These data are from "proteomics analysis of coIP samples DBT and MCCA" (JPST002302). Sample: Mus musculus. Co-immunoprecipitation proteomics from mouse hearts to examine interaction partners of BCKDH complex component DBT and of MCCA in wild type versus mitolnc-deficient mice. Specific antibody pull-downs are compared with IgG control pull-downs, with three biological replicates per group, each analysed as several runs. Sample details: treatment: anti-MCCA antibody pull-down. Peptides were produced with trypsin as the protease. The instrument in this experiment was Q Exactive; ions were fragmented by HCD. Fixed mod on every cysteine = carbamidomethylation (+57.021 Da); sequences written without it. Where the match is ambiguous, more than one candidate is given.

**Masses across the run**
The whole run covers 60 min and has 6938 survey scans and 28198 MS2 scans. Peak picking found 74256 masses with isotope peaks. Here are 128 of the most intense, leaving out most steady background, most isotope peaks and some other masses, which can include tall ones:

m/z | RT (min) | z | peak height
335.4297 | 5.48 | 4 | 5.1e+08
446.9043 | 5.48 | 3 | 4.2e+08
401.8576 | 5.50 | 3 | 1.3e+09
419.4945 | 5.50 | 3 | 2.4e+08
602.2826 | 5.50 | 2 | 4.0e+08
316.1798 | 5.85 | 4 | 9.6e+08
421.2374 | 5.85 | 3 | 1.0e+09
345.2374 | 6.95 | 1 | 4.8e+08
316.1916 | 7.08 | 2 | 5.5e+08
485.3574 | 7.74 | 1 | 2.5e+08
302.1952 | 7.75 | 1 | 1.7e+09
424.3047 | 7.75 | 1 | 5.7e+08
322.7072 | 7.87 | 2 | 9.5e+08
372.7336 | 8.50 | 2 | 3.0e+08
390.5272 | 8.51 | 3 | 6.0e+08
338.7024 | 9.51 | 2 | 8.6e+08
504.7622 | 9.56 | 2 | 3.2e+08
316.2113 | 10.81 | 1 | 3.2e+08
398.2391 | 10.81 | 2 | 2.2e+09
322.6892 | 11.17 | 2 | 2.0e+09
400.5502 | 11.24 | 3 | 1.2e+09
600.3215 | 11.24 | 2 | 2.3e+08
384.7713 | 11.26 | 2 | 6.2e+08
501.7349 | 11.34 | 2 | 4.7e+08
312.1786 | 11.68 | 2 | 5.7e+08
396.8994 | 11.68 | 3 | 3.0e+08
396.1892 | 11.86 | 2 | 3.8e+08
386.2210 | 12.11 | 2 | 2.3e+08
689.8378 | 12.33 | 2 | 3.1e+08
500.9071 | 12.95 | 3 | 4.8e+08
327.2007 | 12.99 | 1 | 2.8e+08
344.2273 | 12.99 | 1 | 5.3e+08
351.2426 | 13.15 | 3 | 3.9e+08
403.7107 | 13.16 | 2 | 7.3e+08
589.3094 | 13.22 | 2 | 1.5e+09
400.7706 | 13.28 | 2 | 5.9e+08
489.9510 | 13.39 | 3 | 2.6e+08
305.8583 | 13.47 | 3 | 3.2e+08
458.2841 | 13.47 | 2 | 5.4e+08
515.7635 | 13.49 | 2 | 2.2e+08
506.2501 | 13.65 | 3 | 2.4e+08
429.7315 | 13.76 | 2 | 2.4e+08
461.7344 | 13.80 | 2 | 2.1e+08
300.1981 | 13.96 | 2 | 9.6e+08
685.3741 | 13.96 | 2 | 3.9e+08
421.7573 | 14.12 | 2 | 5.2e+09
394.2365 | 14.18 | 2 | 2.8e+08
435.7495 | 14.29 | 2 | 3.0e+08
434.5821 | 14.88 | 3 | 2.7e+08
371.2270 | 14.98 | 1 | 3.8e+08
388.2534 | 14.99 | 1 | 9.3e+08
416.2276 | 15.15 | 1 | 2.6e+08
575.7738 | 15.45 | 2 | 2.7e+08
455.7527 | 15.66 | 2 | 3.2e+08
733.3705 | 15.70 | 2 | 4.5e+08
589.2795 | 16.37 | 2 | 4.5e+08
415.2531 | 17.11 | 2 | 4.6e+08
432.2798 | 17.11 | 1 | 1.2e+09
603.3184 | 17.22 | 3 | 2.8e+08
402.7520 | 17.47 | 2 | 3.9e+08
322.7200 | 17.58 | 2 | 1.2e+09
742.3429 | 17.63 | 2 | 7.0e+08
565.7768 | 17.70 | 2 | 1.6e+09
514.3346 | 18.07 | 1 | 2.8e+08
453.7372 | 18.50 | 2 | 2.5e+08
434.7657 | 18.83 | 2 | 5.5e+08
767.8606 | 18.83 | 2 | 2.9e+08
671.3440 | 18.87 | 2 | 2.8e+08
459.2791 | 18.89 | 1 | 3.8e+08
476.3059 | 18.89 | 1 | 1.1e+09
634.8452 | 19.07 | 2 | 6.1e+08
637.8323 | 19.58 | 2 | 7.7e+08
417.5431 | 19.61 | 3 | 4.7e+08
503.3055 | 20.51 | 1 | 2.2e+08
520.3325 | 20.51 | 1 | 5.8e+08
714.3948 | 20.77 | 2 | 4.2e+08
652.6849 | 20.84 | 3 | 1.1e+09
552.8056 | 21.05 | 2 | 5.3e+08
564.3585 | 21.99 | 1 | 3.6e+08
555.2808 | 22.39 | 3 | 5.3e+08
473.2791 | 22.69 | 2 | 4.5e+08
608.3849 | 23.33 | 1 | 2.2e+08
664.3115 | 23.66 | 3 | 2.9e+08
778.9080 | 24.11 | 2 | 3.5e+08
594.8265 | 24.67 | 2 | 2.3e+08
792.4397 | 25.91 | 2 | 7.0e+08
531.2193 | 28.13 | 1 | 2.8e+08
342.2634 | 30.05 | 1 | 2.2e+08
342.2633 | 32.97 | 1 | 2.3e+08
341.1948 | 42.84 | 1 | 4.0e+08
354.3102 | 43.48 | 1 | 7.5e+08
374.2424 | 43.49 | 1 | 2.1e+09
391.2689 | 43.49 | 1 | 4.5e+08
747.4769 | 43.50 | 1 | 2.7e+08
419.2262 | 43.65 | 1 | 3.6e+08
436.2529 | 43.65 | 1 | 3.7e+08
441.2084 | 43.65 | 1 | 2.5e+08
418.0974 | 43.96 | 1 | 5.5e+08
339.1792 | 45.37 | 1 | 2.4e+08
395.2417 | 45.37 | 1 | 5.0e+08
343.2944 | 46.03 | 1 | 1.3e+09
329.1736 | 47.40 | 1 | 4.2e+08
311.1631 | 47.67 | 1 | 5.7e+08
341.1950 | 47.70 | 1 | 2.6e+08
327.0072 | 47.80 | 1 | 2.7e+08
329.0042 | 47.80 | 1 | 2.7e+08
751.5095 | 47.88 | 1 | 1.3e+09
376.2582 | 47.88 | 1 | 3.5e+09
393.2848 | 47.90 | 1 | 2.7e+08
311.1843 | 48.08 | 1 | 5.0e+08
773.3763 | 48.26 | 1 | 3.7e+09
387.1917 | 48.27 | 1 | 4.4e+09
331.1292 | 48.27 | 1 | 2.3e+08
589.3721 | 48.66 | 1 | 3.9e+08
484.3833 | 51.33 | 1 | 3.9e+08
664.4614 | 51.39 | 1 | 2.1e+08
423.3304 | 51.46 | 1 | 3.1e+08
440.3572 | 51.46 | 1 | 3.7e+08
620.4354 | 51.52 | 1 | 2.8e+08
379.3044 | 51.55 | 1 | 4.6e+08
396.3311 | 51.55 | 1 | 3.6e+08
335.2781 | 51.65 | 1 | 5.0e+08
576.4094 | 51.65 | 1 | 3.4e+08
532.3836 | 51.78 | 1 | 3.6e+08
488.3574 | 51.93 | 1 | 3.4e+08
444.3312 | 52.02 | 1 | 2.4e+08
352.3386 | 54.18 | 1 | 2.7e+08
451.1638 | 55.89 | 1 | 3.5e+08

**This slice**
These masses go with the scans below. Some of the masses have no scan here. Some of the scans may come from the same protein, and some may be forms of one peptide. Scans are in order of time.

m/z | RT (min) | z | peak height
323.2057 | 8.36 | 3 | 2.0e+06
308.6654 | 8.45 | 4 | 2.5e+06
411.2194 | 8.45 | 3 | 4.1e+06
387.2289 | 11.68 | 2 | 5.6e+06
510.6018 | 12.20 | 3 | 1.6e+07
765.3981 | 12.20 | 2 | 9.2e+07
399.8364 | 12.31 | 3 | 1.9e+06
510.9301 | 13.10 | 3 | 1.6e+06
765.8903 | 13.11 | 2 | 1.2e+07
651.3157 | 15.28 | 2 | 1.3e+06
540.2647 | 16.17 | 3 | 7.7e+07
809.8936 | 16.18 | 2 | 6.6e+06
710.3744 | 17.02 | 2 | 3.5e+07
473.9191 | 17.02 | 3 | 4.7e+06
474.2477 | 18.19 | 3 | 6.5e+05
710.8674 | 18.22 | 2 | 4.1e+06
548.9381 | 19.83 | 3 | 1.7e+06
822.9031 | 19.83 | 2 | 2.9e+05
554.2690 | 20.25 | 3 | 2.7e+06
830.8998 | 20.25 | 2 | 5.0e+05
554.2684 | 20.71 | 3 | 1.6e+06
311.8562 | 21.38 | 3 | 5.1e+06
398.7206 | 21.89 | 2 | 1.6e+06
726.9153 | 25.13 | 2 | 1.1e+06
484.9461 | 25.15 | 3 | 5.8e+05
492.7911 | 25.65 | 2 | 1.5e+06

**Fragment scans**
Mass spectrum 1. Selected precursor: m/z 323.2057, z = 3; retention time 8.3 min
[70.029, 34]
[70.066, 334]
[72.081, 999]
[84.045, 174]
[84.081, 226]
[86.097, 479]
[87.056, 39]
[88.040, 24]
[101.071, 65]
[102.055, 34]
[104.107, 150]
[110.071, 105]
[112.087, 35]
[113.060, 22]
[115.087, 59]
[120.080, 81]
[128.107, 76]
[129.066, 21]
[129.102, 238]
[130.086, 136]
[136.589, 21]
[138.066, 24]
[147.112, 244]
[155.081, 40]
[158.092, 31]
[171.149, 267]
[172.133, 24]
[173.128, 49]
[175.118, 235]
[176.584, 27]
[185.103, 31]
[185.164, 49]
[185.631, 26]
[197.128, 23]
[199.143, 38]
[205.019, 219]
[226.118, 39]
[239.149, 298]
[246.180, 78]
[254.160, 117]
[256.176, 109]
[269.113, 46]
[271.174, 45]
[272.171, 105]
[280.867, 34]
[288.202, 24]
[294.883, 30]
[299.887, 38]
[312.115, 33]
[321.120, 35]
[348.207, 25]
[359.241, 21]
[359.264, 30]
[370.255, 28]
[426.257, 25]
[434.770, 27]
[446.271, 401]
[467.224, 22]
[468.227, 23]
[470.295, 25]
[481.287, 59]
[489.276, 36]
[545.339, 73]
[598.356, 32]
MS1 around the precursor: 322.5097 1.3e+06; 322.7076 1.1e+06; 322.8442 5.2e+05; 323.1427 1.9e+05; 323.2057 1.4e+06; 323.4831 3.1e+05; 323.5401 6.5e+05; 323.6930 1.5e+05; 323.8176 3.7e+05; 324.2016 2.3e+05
Proposed sequence: VRPQQLVK (0.99)
Assigned peaks: immonium V 72.08, immonium L/I 86.10, immonium P 70.07, b2-17 239.15, y1 147.11, y1-18 129.10, immonium K-17 84.08, immonium Q-17 84.05, y1-17 130.09, int. RP 254.16, b2 256.18, b2-17^2 120.08, y2 246.18, immonium Q 101.07, b4 481.29, int. PQ 226.12, immonium R-17 112.09, y5-17 598.36, y3 359.26, y7^2 434.77, y4-17 470.30, y6-17^2 348.21, y7-17^2 426.26

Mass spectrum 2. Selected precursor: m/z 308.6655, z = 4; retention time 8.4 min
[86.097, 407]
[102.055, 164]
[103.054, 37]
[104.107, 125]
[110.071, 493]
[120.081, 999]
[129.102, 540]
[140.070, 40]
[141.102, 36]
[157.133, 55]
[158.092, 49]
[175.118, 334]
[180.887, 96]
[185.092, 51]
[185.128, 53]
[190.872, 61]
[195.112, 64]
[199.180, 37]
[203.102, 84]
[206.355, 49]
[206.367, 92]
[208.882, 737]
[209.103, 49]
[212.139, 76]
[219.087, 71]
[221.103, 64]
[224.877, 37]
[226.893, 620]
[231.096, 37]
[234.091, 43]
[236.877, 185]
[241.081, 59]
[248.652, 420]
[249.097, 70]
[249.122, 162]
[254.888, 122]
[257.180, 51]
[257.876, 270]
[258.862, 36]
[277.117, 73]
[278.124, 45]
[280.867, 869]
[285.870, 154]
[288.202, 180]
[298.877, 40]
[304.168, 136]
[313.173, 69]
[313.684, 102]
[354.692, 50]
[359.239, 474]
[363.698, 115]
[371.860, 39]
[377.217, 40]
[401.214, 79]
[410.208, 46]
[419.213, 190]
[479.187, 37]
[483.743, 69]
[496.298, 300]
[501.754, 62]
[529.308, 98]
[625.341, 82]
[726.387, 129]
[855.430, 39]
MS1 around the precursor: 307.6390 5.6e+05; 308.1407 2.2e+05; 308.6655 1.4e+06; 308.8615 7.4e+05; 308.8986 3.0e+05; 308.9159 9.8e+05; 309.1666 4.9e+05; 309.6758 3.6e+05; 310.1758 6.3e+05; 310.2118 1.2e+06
Proposed sequence: TKFETEHALR (0.99)
Assigned peaks: immonium F 120.08, immonium H 110.07, y3 359.24, y4^2 248.65, immonium L/I 86.10, y1 175.12, y4 496.30, y7-18^2 419.21, y2 288.20, immonium E 102.06, int. FE-28 249.12, y6 726.39, y6^2 363.70, int. ET-28 203.10, y5 625.34, b2-18 212.14, int. FE 277.12, y5^2 313.17, y8^2 501.75, int. AL-28 157.13, int. AL 185.13, y6-18^2 354.69, int. HA 209.10, y1-17 158.09, b3 377.22, y7 855.43, int. ET 231.10

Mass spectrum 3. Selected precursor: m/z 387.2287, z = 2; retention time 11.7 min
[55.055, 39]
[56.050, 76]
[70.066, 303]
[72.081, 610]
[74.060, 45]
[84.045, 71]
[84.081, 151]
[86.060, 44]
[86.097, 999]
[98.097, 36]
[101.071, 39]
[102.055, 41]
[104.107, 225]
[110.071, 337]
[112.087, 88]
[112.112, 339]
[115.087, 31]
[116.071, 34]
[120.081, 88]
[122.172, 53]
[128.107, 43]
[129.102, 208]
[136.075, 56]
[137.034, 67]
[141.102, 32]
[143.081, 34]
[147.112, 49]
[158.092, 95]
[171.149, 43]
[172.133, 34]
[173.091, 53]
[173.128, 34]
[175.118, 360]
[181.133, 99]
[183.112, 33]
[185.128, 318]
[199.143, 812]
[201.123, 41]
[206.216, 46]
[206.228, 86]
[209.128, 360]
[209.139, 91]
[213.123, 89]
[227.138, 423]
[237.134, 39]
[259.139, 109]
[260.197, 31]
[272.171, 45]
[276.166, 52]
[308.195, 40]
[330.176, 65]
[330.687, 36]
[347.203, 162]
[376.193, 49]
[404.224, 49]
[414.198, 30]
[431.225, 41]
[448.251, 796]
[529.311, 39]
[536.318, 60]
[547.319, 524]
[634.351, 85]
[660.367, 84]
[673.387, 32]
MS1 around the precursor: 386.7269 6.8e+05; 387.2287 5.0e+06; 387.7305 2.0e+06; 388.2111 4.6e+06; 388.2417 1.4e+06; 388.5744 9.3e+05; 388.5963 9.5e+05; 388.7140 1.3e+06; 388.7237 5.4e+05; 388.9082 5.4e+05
Proposed sequence: (+26.02)-LSVTATR (0.85)
Assigned peaks: immonium L/I 86.10, a2 199.14, y4 448.25, immonium V 72.08, y5 547.32, b2 227.14, y1 175.12, b2-18 209.13, a1 112.11, y3 347.20, y2-17 259.14, y1-17 158.09, immonium R-17 112.09, y6 634.35, y3-17 330.18, int. TA 173.09, y2 276.17, immonium T 74.06, int. VT 201.12, y4-17 431.23, b3-18 308.20, y5-18 529.31, int. VT-28 173.13, int. VT-18 183.11

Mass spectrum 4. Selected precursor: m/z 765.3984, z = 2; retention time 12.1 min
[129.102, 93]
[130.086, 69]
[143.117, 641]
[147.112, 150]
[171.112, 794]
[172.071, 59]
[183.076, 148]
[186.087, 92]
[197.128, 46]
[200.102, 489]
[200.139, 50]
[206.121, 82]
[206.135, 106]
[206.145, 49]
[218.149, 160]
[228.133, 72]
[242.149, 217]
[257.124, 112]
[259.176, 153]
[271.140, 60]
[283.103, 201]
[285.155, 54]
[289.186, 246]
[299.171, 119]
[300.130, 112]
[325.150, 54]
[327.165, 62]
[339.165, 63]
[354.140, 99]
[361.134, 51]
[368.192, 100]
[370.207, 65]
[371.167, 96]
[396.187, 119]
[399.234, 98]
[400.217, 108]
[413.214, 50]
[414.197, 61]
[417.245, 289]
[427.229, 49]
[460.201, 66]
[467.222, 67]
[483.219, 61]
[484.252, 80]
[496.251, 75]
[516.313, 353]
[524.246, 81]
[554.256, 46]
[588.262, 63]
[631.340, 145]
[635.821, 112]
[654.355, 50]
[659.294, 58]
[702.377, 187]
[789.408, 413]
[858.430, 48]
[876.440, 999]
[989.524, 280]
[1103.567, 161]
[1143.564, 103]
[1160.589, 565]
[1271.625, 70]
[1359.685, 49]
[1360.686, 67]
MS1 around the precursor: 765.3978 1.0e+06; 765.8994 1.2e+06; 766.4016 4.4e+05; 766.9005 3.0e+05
Proposed sequence: AVAQGNLSSADVQAAK (0.99)
Assigned peaks: y9 876.44, b2 171.11, a2 143.12, y12 1160.59, int. AQ 200.10, y8 789.41, y5 516.31, y4 417.25, y10 989.52, y3 289.19, b3 242.15, y7 702.38, y11 1103.57, y2 218.15, y1 147.11, y6 631.34, int. VAQ 299.17, int. AQG 257.12, y13-18^2 635.82, int. QGN 300.13, y4-17 400.22, y12-17 1143.56, y4-18 399.23, int. AQGN 371.17, y1-18 129.10, int. QG 186.09, b6-17 524.25, int. NL 228.13, y13-17 1271.63, y1-17 130.09, y14 isotope 1360.69, b4 370.21, int. ADVQ 414.20, int. QAA 271.14, int. GN 172.07, int. GNL 285.16, int. SSAD 361.13, y2-18 200.14, int. QGNL 413.21, b7 654.36, y14 1359.69, b5 427.23, y9-18 858.43

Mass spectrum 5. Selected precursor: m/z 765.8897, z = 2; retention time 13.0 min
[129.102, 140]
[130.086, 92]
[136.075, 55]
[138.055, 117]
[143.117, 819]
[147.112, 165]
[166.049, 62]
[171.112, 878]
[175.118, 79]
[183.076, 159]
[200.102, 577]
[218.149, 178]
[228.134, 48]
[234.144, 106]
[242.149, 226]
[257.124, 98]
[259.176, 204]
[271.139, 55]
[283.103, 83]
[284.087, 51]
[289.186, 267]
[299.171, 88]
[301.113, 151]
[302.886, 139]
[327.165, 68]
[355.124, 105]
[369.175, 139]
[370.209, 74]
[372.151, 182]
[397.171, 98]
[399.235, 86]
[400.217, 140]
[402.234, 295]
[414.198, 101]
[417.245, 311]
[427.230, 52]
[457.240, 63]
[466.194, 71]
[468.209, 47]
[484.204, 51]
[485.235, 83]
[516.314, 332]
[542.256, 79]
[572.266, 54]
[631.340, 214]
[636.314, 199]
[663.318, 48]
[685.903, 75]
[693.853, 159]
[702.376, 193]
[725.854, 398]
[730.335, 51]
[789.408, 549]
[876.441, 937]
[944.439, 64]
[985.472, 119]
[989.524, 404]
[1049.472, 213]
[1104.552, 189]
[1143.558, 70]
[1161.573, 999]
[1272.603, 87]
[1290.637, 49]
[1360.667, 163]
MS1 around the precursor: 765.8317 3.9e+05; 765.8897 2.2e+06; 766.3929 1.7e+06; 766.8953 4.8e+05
Relative to scan 4, the neutral mass is about 0.98 Da heavier. Recurring here: scan 4's y3, y4, y5, y6, y7, y8, y9 and y10. Shifted by that mass: that scan's y11 to 1104.55, y12 to 1161.57, y14 to 1360.67.
Proposed sequence: AVAQGN(+0.98)LSSADVQAAK (0.99)
Assigned peaks: y12 1161.57, y9 876.44, b2 171.11, a2 143.12, int. AQ 200.10, y8 789.41, y10 989.52, y5 516.31, y4 417.25, y3 289.19, b3 242.15, y6 631.34, y13-18^2 636.31, y7 702.38, y11 1104.55, int. AQGN(+0.98) 372.15, y2 218.15, y1 147.11, y14 1360.67, int. QGN(+0.98) 301.11, y4-17 400.22, y1-18 129.10, int. QGN(+0.98)L 414.20, int. AQG 257.12, y1-17 130.09, int. VAQ 299.17, y13-17 1272.60, y4-18 399.24, b6 542.26, b4 370.21, y12-18 1143.56, int. QAA 271.14, b5 427.23, int. VQ 228.13

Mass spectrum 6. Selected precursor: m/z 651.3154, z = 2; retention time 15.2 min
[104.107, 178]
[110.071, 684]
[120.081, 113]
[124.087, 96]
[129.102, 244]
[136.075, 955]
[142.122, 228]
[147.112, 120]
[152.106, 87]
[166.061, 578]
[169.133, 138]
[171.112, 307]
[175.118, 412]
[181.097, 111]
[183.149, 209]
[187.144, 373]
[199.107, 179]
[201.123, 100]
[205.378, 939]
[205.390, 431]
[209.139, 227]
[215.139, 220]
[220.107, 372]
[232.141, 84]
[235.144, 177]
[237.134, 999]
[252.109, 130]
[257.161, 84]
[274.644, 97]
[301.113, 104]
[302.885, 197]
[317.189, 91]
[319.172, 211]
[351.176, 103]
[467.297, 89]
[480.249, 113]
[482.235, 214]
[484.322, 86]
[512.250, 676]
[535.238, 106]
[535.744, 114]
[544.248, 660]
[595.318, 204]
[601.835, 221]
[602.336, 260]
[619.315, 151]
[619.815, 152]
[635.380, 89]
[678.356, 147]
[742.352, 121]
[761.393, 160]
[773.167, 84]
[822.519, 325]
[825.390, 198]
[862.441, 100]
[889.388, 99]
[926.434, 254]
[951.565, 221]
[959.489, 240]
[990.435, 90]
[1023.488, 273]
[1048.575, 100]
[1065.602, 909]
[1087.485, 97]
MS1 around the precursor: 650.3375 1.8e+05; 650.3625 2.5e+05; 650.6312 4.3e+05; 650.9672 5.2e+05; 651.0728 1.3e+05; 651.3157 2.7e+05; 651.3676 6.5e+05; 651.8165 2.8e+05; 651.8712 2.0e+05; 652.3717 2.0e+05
Proposed sequence: LTPTM(+15.99)M(+15.99)LYSGR (0.99)
Assigned peaks: immonium Y 136.08, y9-64^2 512.25, y9^2 544.25, y1 175.12, a2 187.14, y9-64 1023.49, y8-64 926.43, b2 215.14, y4 482.24, y3 319.17, y5 595.32, y7-64 825.39, p-64^2 isotope 619.82, p-64^2 619.32, y6-64 678.36, y6 742.35, y9-18^2 isotope 535.74, y9-18^2 535.24, y7 889.39, y9 1087.49, y8 990.44, y2 232.14

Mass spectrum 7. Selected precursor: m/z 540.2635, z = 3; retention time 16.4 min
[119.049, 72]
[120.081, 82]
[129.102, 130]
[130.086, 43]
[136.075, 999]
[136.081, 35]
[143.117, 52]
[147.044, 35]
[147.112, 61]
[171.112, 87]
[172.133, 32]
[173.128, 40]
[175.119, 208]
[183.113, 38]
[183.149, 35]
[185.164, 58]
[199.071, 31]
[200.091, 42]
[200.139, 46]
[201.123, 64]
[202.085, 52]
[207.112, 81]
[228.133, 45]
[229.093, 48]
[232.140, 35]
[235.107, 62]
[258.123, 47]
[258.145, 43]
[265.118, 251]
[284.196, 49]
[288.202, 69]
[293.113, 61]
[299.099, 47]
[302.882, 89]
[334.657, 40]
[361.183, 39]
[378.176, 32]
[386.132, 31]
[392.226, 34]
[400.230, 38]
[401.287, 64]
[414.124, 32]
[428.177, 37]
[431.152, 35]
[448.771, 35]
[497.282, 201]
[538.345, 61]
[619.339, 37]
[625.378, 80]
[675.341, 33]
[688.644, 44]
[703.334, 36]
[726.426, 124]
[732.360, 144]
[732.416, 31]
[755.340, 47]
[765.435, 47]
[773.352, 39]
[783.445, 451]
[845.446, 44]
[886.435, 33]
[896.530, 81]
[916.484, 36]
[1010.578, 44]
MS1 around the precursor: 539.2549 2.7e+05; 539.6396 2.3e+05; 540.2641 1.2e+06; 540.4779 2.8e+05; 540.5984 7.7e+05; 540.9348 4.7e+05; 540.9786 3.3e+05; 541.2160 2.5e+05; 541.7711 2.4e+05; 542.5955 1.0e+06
Proposed sequence: YEDSNNLGTSHLLR (0.99)
Assigned peaks: immonium Y 136.08, y7 783.45, a2 265.12, y1 175.12, y9-17^2 497.28, y6 726.43, int. LG 171.11, y8 896.53, y5 625.38, y2 288.20, y3 401.29, y4 538.35, b2 293.11, int. LG-28 143.12, int. NN 229.09, y7-18 765.44, int. NL-28 200.14, int. NL 228.13, y9 1010.58, y8^2 448.77, int. DSNN 431.15, y7^2 392.23

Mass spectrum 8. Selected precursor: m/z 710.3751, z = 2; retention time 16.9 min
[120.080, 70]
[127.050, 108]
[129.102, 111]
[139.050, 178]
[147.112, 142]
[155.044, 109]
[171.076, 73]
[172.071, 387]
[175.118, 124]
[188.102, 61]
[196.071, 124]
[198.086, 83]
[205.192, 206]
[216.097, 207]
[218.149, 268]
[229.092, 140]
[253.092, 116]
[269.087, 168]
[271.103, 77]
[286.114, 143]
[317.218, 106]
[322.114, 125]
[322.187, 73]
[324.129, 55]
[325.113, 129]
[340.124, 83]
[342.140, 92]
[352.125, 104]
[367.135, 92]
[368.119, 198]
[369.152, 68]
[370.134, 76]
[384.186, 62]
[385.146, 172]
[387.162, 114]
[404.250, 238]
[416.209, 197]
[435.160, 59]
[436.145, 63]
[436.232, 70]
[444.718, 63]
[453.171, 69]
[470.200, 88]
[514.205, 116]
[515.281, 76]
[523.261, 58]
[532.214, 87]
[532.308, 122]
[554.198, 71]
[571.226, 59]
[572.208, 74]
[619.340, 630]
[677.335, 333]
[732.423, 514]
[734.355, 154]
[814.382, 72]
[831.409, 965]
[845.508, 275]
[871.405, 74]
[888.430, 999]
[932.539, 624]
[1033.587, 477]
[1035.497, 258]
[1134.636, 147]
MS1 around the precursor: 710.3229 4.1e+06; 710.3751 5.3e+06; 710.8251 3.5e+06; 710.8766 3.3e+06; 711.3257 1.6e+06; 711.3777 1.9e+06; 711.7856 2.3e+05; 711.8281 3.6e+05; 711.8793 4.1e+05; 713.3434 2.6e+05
Proposed sequence: GNNTTSLLSQSVAK (0.99)
Assigned peaks: y6 619.34, y9 932.54, y7 732.42, y10 1033.59, b2 172.07, y8 845.51, y2 218.15, y4 404.25, int. NT 216.10, b3-17 269.09, y11 1134.64, b3 286.11, y1 147.11, int. NN 229.09, y5 532.31, b4 387.16, y1-18 129.10, b2-17 155.04, y3 317.22, b5-18 470.20, int. NT-18 198.09, b4-17 370.13, y5-17 515.28, b4-18 369.15, int. NT-28 188.10

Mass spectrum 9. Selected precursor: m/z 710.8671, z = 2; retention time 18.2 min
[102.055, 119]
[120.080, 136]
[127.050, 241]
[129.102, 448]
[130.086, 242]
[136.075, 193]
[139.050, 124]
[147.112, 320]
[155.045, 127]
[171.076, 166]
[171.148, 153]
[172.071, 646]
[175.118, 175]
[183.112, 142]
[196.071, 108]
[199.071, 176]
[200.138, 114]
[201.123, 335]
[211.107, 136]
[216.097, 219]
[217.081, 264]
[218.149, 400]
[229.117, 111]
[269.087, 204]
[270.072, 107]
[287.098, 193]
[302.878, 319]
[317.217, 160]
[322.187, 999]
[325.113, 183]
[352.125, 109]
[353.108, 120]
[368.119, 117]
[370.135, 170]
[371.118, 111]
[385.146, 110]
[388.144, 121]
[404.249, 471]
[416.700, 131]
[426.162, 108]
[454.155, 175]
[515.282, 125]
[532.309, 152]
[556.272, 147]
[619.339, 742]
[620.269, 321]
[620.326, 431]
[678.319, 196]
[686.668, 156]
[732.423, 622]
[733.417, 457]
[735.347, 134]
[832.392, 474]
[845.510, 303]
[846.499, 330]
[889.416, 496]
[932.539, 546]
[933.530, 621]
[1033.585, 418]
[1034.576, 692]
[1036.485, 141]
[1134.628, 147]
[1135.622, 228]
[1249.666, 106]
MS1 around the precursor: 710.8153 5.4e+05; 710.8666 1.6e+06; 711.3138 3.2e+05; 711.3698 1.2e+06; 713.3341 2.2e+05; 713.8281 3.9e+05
Compared with scan 8, the neutral mass is about 0.98 Da heavier. Shared peaks include that scan's y4, y5, y6, y7, y8, y9, y10 and y11. Shifted by that mass: that scan's b3 to 287.10, b4 to 388.14.
Proposed sequence: GNN(+0.98)TTSLLSQSVAK (0.98)
Assigned peaks: y6 619.34, b2 172.07, y7 732.42, y9 932.54, b9 889.42, y4 404.25, y1-18 129.10, y10 1033.59, y2 218.15, y2-17 201.12, y1 147.11, y8 845.51, int. N(+0.98)T 217.08, y1-17 130.09, int. SQ 216.10, b3-18 269.09, b3 287.10, int. N(+0.98)T-18 199.07, b4-18 370.14, y3 317.22, y5 532.31, y11 1134.63, b2-17 155.05, y5-17 515.28, b4 388.14, y2-18 200.14, b4-17 371.12, b3-17 270.07, y12 1249.67

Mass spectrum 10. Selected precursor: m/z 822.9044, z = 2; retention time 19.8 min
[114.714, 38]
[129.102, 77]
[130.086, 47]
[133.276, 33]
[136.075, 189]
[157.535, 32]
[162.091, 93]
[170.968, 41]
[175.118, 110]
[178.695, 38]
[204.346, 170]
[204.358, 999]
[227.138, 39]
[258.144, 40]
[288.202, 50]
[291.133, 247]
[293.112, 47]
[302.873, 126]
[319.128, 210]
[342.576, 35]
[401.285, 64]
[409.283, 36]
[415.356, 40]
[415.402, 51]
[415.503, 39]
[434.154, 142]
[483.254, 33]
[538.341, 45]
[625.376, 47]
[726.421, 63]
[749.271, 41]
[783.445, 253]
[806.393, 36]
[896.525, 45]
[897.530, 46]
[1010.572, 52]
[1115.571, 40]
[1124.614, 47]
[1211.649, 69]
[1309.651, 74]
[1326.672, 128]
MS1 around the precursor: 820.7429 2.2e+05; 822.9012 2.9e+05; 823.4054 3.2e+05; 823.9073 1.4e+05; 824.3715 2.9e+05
Relative to scan 7, the neutral mass is about 26.03 Da heavier. The peaks in common include scan 7's y2, y3, y4, y5, y6, y7, y8 and y9.
Proposed sequence: (+26.02)-YEDSNNLGTSHLLR (0.85)
Assigned peaks: y7 783.45, a2 291.13, b2 319.13, immonium Y 136.08, b3 434.15, y12 1326.67, y1 175.12, a1 162.09, y12-17 1309.65, y11 1211.65, y3 401.29, y6 726.42, y9 1010.57, y2 288.20, y5 625.38, y10 1124.61, y8 isotope 897.53, y8 896.53, y4 538.34, b6 749.27

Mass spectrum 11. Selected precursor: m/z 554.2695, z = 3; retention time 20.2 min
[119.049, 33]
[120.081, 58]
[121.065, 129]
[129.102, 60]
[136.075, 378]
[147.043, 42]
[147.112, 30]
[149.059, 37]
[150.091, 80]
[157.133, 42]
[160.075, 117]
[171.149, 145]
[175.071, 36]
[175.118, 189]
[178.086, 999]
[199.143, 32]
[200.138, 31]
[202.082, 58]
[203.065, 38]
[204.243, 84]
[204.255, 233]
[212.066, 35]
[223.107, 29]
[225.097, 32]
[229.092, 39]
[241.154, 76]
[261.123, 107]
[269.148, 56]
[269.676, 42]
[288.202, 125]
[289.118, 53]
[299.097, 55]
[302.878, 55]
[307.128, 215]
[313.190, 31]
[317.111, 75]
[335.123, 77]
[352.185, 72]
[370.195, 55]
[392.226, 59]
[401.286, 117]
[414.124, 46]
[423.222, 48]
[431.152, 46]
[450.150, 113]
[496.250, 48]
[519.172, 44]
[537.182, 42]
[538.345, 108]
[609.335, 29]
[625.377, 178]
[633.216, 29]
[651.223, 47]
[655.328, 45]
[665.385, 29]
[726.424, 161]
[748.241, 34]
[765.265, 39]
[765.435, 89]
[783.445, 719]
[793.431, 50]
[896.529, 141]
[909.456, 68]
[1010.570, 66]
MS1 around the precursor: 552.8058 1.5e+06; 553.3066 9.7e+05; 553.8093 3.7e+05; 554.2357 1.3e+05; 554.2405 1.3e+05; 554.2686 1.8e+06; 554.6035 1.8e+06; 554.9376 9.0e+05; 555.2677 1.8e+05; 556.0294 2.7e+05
Compared with scan 7, this peptide measures about 42.02 Da heavier. Shared peaks include scan 7's y3, y4, y5, y6, y7, y7^2, y8 and y9. Moved by the same mass: that scan's b2 to 335.12.
Proposed sequence: (+42.01)-YEDSNNLGTSHLLR (0.90)
Assigned peaks: a1 178.09, y7 783.45, immonium Y 136.08, a2 307.13, y1 175.12, y5 625.38, y6 726.42, y8 896.53, y2 288.20, y3 401.29, b3 450.15, y4 538.35, y7-18 765.44, b2 335.12, b2-18 317.11, y9 1010.57, y7^2 392.23, int. SN 202.08, b5 651.22, int. DSNN 431.15, y12-17^2 655.33, b4-18 519.17, y4^2 269.68, b4 537.18, int. NN 229.09, b6 765.27, int. DS 203.07, int. DS-28 175.07, b6-17 748.24, int. SH 225.10, y5^2 313.19, b5-18 633.22

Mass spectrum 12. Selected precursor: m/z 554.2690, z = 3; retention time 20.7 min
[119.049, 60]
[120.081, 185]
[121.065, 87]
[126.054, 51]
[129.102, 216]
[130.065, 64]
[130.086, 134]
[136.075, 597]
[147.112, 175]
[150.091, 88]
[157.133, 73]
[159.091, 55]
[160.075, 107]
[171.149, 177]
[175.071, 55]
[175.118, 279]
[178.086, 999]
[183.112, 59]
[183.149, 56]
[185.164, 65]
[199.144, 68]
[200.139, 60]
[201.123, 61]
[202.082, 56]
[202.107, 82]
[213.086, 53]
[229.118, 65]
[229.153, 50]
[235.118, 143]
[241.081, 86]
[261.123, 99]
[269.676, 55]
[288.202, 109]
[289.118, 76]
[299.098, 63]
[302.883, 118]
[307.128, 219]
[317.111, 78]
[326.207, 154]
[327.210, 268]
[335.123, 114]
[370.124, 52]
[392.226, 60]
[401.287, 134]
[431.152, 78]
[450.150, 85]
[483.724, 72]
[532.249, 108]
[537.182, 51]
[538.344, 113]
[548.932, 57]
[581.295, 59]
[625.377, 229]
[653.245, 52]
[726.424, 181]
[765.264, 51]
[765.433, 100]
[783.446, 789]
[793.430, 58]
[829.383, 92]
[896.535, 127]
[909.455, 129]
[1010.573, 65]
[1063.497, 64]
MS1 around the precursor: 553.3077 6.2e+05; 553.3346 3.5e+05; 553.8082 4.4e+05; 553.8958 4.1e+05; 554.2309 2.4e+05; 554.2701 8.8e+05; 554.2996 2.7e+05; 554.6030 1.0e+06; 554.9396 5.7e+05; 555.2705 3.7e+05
The same precursor as scan 11 and at about the same time. The peaks in common include that scan's y4, y4^2, y5, y6, y7, y7^2, y8 and y9.
Proposed sequence: (+42.01)-YEDSNNLGTSHLLR (0.90)
Assigned peaks: a1 178.09, y7 783.45, immonium Y 136.08, y1 175.12, y5 625.38, a2 307.13, y6 726.42, y3 401.29, y8 896.54, b2 335.12, y4 538.34, y2 288.20, y7-18 765.43, b3 450.15, int. DSNN 431.15, b2-18 317.11, y9 1010.57, y7^2 392.23, int. SN 202.08, y4^2 269.68, b4 537.18, b6 765.26

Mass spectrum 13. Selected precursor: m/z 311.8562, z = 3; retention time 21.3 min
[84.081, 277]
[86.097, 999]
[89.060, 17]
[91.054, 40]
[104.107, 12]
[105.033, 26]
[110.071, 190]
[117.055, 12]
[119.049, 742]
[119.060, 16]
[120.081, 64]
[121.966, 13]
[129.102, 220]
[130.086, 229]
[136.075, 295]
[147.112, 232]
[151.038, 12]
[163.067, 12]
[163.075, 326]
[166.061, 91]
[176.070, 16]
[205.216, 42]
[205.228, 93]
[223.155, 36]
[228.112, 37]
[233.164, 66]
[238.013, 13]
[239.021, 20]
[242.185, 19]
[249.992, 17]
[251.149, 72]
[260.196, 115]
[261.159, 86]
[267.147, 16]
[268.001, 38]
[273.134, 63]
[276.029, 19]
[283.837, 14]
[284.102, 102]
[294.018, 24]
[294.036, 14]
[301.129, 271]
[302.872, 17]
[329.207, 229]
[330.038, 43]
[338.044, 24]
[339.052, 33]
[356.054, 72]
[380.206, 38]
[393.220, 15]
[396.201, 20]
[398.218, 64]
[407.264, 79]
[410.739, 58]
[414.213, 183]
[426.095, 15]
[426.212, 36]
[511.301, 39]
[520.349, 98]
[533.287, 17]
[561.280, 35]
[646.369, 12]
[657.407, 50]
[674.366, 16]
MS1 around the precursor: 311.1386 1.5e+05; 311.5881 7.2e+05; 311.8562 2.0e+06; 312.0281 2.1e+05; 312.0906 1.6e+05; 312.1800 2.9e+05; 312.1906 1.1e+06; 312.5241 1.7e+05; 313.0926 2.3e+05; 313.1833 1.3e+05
Proposed sequence: LYHLFLK (0.99)
Assigned peaks: immonium L/I 86.10, immonium Y 136.08, immonium K-17 84.08, int. YH 301.13, y1 147.11, y1-17 130.09, y5^2 329.21, y1-18 129.10, immonium H 110.07, b3 414.21, y2 260.20, y4 520.35, int. LF 261.16, y3 407.26, int. HL 251.15, int. LF-28 233.16, int. HLF 398.22, immonium F 120.08, int. YH-28 273.13, y6^2 410.74, y5 657.41, int. HLFL 511.30, int. HL-28 223.16, int. YHLF 561.28, b3-18 396.20, y2-18 242.19, b5 674.37, a5 646.37

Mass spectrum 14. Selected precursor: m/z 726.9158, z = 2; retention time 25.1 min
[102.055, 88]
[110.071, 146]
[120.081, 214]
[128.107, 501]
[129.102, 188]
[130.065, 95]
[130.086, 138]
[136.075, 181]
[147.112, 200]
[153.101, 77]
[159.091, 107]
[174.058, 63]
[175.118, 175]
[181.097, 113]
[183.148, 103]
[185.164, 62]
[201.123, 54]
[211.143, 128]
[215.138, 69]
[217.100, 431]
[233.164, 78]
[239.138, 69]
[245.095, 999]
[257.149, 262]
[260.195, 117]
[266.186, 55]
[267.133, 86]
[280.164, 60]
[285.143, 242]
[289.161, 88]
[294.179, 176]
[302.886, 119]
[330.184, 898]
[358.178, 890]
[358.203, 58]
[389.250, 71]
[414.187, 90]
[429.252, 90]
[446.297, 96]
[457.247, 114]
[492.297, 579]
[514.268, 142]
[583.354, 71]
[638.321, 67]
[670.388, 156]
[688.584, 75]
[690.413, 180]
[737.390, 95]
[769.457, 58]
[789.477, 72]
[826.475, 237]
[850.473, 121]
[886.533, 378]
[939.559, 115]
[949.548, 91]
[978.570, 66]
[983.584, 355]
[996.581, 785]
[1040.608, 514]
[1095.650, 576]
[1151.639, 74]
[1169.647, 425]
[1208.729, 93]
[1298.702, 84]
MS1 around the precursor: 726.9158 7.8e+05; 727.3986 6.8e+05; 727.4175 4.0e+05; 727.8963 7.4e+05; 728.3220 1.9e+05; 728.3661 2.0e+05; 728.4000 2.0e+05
Proposed sequence: (+26.02)-M(+15.99)ALVGLGVSHSVLK (0.90)
Assigned peaks: b2 245.10, a3 330.18, b3 358.18, y10 996.58, y11 1095.65, a2 217.10, y8 826.48, y1 147.11, y1-18 129.10, b3-64 294.18, y6 670.39, immonium H 110.07, b5 514.27, y1-17 130.09, y2 260.20, y9 939.56, b4 457.25, b2-64 181.10, y4 446.30, y12 1208.73, a4 429.25, y5 583.35, y10-18 978.57, b1 174.06, y7 769.46

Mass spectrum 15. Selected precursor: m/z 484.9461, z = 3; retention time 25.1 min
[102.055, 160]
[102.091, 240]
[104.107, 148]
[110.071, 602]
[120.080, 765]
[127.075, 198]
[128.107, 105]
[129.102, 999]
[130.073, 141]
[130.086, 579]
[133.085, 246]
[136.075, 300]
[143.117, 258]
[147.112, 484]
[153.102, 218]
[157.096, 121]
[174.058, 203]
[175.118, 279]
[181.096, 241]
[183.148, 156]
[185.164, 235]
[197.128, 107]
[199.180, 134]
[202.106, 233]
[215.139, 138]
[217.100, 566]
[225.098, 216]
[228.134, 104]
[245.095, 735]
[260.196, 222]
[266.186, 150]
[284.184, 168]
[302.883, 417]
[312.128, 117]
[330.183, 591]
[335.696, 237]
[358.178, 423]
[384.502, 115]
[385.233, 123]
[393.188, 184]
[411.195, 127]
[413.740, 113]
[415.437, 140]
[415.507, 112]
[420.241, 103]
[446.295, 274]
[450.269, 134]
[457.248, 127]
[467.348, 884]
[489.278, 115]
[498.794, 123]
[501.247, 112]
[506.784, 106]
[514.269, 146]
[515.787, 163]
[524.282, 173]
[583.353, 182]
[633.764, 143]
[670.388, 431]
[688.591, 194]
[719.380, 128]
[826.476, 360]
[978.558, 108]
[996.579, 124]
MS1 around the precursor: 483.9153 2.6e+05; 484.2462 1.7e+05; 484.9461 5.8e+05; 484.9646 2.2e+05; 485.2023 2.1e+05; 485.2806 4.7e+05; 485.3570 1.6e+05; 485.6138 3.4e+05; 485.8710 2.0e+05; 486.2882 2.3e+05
Same neutral mass as scan 14, at another charge and at about the same time. Shared peaks include that scan's b5, y1, y2, y4, y5, y6, y8 and y10.
Proposed sequence: (+26.02)-M(+15.99)ALVGLGVSHSVLK (0.90)
Assigned peaks: y1-18 129.10, b2 245.10, immonium H 110.07, a3 330.18, y1-17 130.09, a2 217.10, y1 147.11, y6 670.39, b3 358.18, y8 826.48, y4 446.30, b2-64 181.10, y6^2 335.70, y2 260.20, int. SH 225.10, b1 174.06, y5 583.35, b5 514.27, y4-17^2 215.14, b5-64 450.27, int. VSHS 411.20, b4 457.25, y10 996.58, y10^2 498.79, y7^2 385.23, int. VG 157.10, int. SHS 312.13, y8^2 413.74, y10-18 978.56, int. GLG 228.13

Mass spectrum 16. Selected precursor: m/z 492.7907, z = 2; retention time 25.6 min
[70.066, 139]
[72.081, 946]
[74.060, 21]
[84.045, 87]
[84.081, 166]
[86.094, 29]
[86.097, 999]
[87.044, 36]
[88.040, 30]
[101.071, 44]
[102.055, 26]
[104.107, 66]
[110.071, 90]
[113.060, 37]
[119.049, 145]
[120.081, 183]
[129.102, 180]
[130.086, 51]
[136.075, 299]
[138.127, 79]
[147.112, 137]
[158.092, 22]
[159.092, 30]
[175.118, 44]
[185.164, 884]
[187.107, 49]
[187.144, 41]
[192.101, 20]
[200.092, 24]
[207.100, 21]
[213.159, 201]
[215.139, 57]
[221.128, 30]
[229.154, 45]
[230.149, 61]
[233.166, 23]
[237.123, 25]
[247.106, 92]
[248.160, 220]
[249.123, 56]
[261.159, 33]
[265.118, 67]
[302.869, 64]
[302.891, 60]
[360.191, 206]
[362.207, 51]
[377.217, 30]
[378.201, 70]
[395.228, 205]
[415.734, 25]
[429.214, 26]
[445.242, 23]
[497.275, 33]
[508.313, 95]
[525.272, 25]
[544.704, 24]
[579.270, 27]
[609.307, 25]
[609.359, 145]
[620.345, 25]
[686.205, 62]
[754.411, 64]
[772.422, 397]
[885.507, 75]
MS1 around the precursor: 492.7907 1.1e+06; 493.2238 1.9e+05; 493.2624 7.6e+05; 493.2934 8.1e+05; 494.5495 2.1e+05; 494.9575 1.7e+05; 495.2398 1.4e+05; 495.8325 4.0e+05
Proposed sequence: VLYTLFTK (0.99)
Assigned peaks: immonium L/I 86.10, immonium V 72.08, a2 185.16, y6 772.42, immonium Y 136.08, y2 248.16, y3 395.23, b2 213.16, immonium F 120.08, y1-18 129.10, immonium K-17 84.08, y5 609.36, y1 147.11, y4 508.31, int. YT-18 247.11, y7 885.51, y3-17 378.20, int. YT 265.12, y6-18 754.41, y2-18 230.15, int. TL 215.14, int. FT 249.12, int. TLF 362.21, y1-17 130.09, int. TL-28 187.14, int. LF 261.16, int. FT-28 221.13, y3-18 377.22, int. YTLF 525.27, int. YT-28 237.12, int. LF-28 233.17, immonium T 74.06

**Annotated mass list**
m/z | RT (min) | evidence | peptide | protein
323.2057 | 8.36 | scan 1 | VRPQQLVK | ITIH4 of Bos taurus, a contaminant
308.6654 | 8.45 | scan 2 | TKFETEHALR | Krt19 (or a close relative)
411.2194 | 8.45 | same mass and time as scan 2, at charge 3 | TKFETEHALR | Krt19 (or a close relative)
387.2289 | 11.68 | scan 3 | (+26.02)-LSVTATR | Uqcrc2 (or a close relative)
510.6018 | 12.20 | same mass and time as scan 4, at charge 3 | AVAQGNLSSADVQAAK | Uqcrc2
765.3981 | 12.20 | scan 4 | AVAQGNLSSADVQAAK | Uqcrc2
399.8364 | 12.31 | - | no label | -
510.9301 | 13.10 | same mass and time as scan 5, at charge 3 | AVAQGN(+0.98)LSSADVQAAK | Uqcrc2
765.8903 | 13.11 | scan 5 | AVAQGN(+0.98)LSSADVQAAK | Uqcrc2
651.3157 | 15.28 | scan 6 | LTPTM(+15.99)M(+15.99)LYSGR | Bckdk
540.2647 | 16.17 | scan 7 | YEDSNNLGTSHLLR | Uqcrc2
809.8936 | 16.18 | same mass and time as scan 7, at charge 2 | YEDSNNLGTSHLLR | Uqcrc2
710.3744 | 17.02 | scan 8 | GNNTTSLLSQSVAK | Uqcrc2
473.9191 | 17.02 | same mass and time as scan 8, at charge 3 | GNNTTSLLSQSVAK | Uqcrc2
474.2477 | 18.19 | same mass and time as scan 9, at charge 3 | GNN(+0.98)TTSLLSQSVAK | Uqcrc2
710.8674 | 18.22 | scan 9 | GNN(+0.98)TTSLLSQSVAK | Uqcrc2
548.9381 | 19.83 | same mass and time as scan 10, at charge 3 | (+26.02)-YEDSNNLGTSHLLR | Uqcrc2
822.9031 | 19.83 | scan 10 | (+26.02)-YEDSNNLGTSHLLR | Uqcrc2
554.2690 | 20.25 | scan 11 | (+42.01)-YEDSNNLGTSHLLR | Uqcrc2
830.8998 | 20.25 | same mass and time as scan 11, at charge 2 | (+42.01)-YEDSNNLGTSHLLR | Uqcrc2
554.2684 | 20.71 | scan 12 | (+42.01)-YEDSNNLGTSHLLR | Uqcrc2
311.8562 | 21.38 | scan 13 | LYHLFLK | Suclg2
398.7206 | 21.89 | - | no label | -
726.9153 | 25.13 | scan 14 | (+26.02)-M(+15.99)ALVGLGVSHSVLK | Uqcrc2
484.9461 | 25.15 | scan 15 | (+26.02)-M(+15.99)ALVGLGVSHSVLK | Uqcrc2
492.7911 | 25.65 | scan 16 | VLYTLFTK | Parvb

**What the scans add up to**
- Scans 3, 4, 5, 7, 8, 9, 10, 11, 12, 14 and 15: 5 peptides of Cytochrome b-c1 complex subunit 2, mitochondrial (Uqcrc2, Q9DB77). These scans cover residues 71-84, 110-116, 218-231, 302-315 and 360-375 of its 453 residues. 1 of the peptides could also come from a close relative.